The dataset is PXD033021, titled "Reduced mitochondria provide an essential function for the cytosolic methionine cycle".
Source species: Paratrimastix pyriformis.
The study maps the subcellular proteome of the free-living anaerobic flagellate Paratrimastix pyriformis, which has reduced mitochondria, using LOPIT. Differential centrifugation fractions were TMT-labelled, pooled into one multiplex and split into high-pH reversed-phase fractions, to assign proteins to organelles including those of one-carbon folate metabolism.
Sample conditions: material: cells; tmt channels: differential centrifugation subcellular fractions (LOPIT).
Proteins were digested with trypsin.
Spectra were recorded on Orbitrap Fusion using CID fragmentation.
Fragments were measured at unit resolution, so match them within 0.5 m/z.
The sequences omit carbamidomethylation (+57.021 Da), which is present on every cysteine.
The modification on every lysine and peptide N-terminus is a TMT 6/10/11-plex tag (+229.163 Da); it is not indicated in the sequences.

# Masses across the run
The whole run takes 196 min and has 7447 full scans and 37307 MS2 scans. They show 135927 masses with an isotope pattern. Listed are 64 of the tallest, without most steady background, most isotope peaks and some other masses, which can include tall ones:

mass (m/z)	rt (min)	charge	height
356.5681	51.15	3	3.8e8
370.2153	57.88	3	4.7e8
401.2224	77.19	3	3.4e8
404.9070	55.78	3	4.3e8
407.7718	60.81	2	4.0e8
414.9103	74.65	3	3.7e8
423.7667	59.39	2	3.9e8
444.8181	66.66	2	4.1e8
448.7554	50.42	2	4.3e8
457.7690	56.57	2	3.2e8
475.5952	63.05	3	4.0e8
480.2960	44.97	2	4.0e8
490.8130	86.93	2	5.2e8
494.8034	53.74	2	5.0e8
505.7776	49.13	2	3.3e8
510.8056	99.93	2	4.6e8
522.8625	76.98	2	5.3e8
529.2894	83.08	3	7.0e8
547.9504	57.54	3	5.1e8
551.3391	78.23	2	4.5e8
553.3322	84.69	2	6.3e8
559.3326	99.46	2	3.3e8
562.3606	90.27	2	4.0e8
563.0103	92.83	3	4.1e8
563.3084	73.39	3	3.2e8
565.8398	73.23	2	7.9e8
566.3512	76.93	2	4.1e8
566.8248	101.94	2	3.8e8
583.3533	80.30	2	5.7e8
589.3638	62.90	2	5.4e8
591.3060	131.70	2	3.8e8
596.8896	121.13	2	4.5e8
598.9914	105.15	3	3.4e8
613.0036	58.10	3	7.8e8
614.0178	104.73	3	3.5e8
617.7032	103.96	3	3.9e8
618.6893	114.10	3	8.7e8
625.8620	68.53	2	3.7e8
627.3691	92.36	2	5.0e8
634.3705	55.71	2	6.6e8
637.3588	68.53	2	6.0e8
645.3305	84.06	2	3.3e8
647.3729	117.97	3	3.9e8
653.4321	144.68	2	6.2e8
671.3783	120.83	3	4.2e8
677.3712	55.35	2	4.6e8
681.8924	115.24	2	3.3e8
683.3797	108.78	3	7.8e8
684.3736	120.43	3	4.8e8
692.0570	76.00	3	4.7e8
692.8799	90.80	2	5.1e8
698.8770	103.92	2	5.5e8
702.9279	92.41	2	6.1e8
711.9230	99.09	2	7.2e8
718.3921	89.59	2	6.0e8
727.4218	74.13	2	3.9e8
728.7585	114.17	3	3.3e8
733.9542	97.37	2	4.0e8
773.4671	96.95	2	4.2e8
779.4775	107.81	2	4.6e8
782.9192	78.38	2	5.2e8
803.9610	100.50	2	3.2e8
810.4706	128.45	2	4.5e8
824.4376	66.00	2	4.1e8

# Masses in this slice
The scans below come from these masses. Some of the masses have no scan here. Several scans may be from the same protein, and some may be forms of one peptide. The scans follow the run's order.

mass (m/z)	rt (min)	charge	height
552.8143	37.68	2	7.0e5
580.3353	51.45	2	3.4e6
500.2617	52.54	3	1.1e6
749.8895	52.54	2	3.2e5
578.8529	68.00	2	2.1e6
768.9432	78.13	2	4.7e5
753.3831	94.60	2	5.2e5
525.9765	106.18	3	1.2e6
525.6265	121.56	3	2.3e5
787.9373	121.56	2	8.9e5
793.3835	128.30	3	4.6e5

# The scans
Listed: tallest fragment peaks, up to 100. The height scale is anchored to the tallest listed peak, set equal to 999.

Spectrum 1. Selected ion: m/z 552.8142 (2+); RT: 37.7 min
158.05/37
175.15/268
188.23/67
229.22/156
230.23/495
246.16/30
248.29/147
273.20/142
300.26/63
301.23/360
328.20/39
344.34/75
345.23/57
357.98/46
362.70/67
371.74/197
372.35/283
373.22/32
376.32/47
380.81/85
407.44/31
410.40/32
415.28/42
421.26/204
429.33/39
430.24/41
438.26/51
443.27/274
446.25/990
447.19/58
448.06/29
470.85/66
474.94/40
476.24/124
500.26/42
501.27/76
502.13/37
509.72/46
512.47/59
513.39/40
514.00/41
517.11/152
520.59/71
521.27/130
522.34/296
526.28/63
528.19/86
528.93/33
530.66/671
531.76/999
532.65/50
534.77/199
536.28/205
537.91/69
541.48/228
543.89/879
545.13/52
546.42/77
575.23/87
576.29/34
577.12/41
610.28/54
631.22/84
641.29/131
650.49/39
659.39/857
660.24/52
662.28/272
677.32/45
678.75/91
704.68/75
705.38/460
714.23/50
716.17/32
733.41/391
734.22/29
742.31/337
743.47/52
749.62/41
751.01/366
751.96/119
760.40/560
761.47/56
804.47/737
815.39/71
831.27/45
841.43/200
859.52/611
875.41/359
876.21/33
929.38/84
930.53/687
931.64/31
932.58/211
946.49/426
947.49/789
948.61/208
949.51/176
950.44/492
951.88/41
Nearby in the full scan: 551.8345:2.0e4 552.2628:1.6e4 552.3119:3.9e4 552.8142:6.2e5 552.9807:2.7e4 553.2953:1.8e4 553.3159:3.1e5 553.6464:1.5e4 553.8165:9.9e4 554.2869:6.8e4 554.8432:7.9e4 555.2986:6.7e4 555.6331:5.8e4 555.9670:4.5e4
Peak annotations:
mz,ion
175.15,y_1
246.16,y_2
345.23,y_3
446.25,y_4
575.23,y_5
662.28,y_6
733.41,y_7
804.47,y_8
301.23,b_1
372.35,b_2
443.27,b_3
659.39,b_5
760.40,b_6
859.52,b_7
930.53,b_8
229.22,y_2-NH3
328.20,y_3-NH3
429.33,y_4-NH3
641.29,b_5-H2O
841.43,b_7-H2O
273.20,a_1
344.34,a_2
415.28,a_3
543.89,parent-H2O 2+
373.22,b_2 13C
447.19,y_4 13C
576.29,y_5 13C
660.24,b_5 13C
734.22,y_7 13C
761.47,b_6 13C
931.64,b_8 13C
Best hit: AAASETVAR (0.99)

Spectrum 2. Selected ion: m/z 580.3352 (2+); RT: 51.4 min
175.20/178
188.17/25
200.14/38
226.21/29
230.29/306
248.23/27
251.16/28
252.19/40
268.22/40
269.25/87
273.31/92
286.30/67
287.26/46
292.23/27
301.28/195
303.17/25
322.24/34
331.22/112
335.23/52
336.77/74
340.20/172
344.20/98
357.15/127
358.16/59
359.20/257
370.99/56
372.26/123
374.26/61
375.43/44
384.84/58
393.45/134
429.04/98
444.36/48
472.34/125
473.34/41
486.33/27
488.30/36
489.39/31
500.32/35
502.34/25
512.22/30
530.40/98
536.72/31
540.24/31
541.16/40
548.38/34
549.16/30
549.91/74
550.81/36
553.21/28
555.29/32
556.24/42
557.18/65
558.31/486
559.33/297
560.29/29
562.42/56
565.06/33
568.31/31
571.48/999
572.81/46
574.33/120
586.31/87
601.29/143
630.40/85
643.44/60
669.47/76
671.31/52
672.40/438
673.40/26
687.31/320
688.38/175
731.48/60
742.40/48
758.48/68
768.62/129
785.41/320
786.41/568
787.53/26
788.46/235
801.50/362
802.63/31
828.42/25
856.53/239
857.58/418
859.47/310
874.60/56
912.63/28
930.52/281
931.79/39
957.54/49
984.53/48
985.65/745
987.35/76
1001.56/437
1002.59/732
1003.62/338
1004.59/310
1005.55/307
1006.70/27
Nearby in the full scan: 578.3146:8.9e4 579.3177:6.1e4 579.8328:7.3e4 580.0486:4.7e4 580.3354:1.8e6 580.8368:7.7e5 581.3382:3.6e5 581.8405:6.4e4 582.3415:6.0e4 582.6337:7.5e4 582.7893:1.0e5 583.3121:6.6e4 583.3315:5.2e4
Peak annotations:
mz,ion
175.20,y_1
303.17,y_2
374.26,y_3
574.33,y_5
801.50,y_7
359.20,b_1
472.34,b_2
586.31,b_3
687.31,b_4
786.41,b_5
857.58,b_6
985.65,b_7
357.15,y_3-NH3
556.24,y_5-H2O
568.31,b_3-H2O
669.47,b_4-H2O
331.22,a_1
444.36,a_2
558.31,a_3
571.48,parent-H2O 2+
787.53,b_5 13C
802.63,y_7 13C
Best hit: ELNTVAQR (0.95)

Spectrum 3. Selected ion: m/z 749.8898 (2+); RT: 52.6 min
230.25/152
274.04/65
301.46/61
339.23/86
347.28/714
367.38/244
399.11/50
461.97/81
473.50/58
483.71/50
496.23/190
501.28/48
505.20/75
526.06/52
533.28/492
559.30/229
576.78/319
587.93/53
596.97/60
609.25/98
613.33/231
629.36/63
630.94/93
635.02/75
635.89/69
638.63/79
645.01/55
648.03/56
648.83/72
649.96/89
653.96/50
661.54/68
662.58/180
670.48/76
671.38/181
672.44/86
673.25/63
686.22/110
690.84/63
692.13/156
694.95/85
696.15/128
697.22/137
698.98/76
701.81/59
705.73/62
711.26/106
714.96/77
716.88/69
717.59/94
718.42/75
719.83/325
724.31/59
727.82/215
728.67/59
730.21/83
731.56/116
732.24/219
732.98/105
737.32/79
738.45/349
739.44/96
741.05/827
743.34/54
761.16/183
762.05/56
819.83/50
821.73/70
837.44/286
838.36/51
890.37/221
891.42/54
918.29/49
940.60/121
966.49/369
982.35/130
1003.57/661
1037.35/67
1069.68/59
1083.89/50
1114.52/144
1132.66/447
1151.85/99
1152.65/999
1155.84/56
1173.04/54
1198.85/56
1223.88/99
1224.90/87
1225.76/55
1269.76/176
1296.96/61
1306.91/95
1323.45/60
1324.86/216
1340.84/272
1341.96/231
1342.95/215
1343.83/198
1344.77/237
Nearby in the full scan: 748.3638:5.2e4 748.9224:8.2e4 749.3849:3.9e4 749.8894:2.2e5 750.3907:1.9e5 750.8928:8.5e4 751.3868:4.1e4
Peak annotations:
mz,ion
347.28,y_3
533.28,y_5
662.58,y_6
890.37,y_8
1003.57,y_9
1132.66,y_10
367.38,b_1
496.23,b_2
609.25,b_3
738.45,b_4
837.44,b_5
966.49,b_6
1152.65,b_8
576.78,b_8 2+
1324.86,b_10
743.34,y_7-H2O
1114.52,y_10-H2O
339.23,a_1
741.05,parent-H2O 2+
739.44,b_4 13C
838.36,b_5 13C
891.42,y_8 13C
Best hit: HELEVEADATR (0.99)

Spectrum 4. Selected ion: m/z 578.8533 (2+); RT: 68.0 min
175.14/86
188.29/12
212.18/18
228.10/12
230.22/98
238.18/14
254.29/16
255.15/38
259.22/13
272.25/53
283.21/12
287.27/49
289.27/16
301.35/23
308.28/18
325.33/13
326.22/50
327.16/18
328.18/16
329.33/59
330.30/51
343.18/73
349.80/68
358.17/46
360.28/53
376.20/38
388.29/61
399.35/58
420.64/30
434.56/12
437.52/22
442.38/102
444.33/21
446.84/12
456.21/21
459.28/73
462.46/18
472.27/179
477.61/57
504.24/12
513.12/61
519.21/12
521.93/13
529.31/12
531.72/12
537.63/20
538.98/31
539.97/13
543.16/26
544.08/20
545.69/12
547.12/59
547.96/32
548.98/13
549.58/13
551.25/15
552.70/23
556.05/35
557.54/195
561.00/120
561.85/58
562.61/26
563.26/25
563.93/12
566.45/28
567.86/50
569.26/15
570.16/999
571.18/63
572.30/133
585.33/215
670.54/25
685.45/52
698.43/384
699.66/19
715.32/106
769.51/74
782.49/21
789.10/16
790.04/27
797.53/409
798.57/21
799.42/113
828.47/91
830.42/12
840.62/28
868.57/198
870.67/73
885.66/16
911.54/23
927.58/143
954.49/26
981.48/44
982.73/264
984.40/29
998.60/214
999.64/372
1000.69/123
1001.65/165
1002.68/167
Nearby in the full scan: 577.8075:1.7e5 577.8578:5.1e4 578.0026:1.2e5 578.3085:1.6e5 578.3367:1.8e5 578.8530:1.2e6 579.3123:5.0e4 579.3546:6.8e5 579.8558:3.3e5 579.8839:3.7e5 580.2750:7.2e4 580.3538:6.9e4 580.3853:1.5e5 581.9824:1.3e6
Peak annotations:
mz,ion
175.14,y_1
360.28,y_3
459.28,y_4
230.22,y_4 2+
572.30,y_5
685.45,y_6
799.42,y_7
287.27,b_1
358.17,b_2
472.27,b_3
585.33,b_4
698.43,b_5
797.53,b_6
868.57,b_7
982.73,b_8
272.25,y_2-NH3
782.49,y_7-NH3
444.33,a_3
769.51,a_6
570.16,parent-H2O 2+
798.57,b_6 13C
Best hit: GANILVANR (0.99)

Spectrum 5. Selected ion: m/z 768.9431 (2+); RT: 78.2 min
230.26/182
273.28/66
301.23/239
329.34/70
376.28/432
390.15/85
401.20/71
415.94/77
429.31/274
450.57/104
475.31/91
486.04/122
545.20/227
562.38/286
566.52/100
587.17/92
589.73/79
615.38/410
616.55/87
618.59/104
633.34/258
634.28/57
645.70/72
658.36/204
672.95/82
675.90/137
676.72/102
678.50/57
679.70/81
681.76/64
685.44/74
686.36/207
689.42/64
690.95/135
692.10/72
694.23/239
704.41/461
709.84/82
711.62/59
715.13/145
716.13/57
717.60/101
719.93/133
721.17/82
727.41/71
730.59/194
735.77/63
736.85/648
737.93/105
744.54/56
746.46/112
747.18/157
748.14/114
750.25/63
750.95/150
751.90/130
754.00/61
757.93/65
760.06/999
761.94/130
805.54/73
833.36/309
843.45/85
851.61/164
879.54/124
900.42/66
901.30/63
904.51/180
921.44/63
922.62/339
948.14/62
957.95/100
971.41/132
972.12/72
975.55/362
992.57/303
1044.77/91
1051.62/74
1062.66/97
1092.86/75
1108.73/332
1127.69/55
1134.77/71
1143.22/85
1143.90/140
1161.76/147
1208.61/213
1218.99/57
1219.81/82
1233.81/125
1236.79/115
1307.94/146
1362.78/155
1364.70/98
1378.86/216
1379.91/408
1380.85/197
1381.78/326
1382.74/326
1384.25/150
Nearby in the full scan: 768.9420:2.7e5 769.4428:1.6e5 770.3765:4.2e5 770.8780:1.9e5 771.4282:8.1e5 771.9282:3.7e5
Peak annotations:
mz,ion
376.28,y_1
475.31,y_2
562.38,y_3
633.34,y_4
704.41,y_5
851.61,y_6
922.62,y_7
1051.62,y_8
1108.73,y_9
1236.79,y_10
301.23,b_1
429.31,b_2
615.38,b_4
686.36,b_5
833.36,b_6
904.51,b_7
975.55,b_8
1062.66,b_9
1161.76,b_10
273.28,a_1
401.20,a_2
658.36,a_5
805.54,a_6
760.06,parent-H2O 2+
616.55,b_4 13C
634.28,y_4 13C
Best hit: AQGEAFAASVK (0.99)

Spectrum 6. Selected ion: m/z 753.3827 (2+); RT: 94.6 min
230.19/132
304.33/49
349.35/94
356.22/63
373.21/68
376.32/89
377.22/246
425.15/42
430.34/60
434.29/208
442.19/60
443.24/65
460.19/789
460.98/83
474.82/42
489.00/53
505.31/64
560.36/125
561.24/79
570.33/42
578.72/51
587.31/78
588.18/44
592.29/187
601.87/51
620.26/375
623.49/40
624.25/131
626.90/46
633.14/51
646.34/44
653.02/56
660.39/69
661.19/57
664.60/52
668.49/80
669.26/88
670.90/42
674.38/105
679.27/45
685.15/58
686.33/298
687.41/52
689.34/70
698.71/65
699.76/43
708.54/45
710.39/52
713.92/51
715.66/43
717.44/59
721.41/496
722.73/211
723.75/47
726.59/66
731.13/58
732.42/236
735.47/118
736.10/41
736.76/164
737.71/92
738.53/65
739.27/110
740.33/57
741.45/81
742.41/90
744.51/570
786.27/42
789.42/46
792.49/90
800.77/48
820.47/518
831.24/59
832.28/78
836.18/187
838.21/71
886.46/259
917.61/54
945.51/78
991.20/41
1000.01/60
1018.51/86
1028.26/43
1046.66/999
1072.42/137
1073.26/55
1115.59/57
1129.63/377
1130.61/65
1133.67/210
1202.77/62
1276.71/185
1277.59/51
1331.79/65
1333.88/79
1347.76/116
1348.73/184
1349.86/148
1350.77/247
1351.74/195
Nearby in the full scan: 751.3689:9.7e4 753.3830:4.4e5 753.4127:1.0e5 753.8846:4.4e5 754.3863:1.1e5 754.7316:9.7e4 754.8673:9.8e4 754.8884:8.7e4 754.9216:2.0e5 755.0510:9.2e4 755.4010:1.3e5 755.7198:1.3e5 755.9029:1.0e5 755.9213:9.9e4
Peak annotations:
mz,ion
373.21,y_3
460.19,y_4
686.33,y_6
886.46,y_8
1072.42,y_9
1129.63,y_10
377.22,b_1
434.29,b_2
620.26,b_3
820.47,b_5
917.61,b_6
1046.66,b_7
1133.67,b_8
1331.79,b_10
356.22,y_3-NH3
442.19,y_4-H2O
443.24,y_4-NH3
668.49,y_6-H2O
669.26,y_6-NH3
1115.59,b_8-H2O
349.35,a_1
592.29,a_3
721.41,a_4
792.49,a_5
1018.51,a_7
744.51,parent-H2O 2+
687.41,y_6 13C
1073.26,y_9 13C
1130.61,y_10 13C
Best hit: FGWEAPESPTR (0.95)

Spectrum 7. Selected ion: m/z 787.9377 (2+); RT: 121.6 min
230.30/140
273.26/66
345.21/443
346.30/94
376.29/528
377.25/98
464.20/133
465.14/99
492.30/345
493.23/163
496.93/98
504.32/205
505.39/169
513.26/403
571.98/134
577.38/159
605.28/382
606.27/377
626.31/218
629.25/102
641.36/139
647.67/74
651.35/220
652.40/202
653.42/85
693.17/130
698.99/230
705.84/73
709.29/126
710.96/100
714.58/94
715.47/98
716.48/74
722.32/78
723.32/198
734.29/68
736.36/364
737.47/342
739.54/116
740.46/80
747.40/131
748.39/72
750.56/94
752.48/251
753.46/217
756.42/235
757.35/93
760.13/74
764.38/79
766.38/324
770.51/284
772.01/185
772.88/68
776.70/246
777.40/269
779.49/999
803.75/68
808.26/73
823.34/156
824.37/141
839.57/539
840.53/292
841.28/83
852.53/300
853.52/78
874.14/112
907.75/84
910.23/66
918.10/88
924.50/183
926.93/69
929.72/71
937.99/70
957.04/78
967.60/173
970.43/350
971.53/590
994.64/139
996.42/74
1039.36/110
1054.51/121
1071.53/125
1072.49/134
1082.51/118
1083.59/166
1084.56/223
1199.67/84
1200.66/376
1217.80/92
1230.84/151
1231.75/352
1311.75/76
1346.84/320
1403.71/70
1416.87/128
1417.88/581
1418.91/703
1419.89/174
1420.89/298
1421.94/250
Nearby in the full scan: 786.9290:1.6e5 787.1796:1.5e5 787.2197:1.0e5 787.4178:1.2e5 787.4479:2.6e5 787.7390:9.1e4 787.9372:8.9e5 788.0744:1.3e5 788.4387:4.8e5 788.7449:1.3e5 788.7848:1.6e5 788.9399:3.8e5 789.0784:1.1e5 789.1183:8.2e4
Peak annotations:
mz,ion
376.29,y_1
504.32,y_2
651.35,y_3
752.48,y_4
839.57,y_5
970.43,y_6
1083.59,y_7
345.21,b_1
492.30,b_2
605.28,b_3
736.36,b_4
823.34,b_5
924.50,b_6
1071.53,b_7
1199.67,b_8
464.20,a_2
577.38,a_3
377.25,y_1 13C
840.53,y_5 13C
Best hit: DFLMSTFQK (0.99)

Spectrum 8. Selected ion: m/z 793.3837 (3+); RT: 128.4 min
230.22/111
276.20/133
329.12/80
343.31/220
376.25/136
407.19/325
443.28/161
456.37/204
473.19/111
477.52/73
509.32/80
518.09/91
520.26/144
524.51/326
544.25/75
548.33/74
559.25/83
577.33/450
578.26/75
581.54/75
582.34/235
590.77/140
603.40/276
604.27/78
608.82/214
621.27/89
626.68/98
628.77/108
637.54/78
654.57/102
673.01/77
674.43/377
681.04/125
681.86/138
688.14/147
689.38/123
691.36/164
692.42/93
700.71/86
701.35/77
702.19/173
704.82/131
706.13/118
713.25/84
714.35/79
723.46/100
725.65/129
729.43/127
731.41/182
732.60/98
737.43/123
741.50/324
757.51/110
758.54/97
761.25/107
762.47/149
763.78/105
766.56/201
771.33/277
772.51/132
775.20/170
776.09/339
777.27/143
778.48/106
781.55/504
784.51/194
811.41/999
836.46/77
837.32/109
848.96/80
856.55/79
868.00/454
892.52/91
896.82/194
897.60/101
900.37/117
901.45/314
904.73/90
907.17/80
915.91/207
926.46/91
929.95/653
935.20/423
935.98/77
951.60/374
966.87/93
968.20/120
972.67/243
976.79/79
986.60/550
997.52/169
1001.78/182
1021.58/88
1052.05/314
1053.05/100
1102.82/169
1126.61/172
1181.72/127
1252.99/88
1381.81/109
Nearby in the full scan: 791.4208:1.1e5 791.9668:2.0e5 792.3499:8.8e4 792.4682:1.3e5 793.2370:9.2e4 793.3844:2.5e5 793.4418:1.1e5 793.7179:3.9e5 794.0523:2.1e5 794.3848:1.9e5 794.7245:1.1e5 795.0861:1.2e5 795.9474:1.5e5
Peak annotations:
mz,ion
276.20,y_2
407.19,y_3
520.26,y_4
577.33,y_5
997.52,y_8
1126.61,y_9
329.12,b_1
443.28,b_2
741.50,b_5
951.60,b_7
1181.72,b_9
1381.81,b_11
691.36,b_11 2+
901.45,b_14 2+
929.95,b_15 2+
986.60,b_16 2+
1052.05,b_17 2+
1102.82,b_18 2+
637.54,b_4-NH3
723.46,b_5-H2O
771.33,b_12 2+ or y_13 2+
837.32,y_7 or b_13 2+
578.26,y_5 13C
Best hit: VNPNSPITEAECMEGLMTR (0.99)

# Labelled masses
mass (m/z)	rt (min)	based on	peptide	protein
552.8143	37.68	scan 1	AAASETVAR	Growth hormone regulated TBC protein 1 A (A0ABQ8U6H7)
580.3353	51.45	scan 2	ELNTVAQR	Growth hormone regulated TBC protein 1 A (A0ABQ8U6H7)
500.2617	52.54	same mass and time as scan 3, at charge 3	HELEVEADATR	CBM20 domain-containing protein (A0ABQ8UMY8)
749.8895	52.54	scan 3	HELEVEADATR	CBM20 domain-containing protein (A0ABQ8UMY8)
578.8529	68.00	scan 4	GANILVANR	Serine/threonine-protein kinase sepA (A0ABQ8UH66)
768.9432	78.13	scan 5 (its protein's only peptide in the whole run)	AQGEAFAASVK	Small GTPase superfamily (A0ABQ8UP55) (rests on one peptide)
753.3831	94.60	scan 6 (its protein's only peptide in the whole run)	FGWEAPESPTR	Class I SAM-dependent methyltransferase (A0ABQ8UKG4) (rests on one peptide)
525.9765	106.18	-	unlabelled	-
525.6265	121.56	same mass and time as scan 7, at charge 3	DFLMSTFQK	Serine/threonine-protein kinase sepA (A0ABQ8UH66)
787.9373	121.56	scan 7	DFLMSTFQK	Serine/threonine-protein kinase sepA (A0ABQ8UH66)
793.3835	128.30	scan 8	VNPNSPITEAECMEGLMTR	CBM20 domain-containing protein (A0ABQ8UMY8)

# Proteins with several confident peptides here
- Scans 1 and 2: 2 peptides of Growth hormone regulated TBC protein 1 A (PAPYR_10206, A0ABQ8U6H7). These scans cover residues 321-337 of its 397 residues.
- Scans 3 and 8: 2 peptides of CBM20 domain-containing protein (PAPYR_6233, A0ABQ8UMY8). These scans cover residues 167-185 and 271-281 of its 297 residues.
- Scans 4 and 7: 2 peptides of Serine/threonine-protein kinase sepA (PAPYR_5555, A0ABQ8UH66). These scans cover residues 140-148 and 246-254 of its 1188 residues.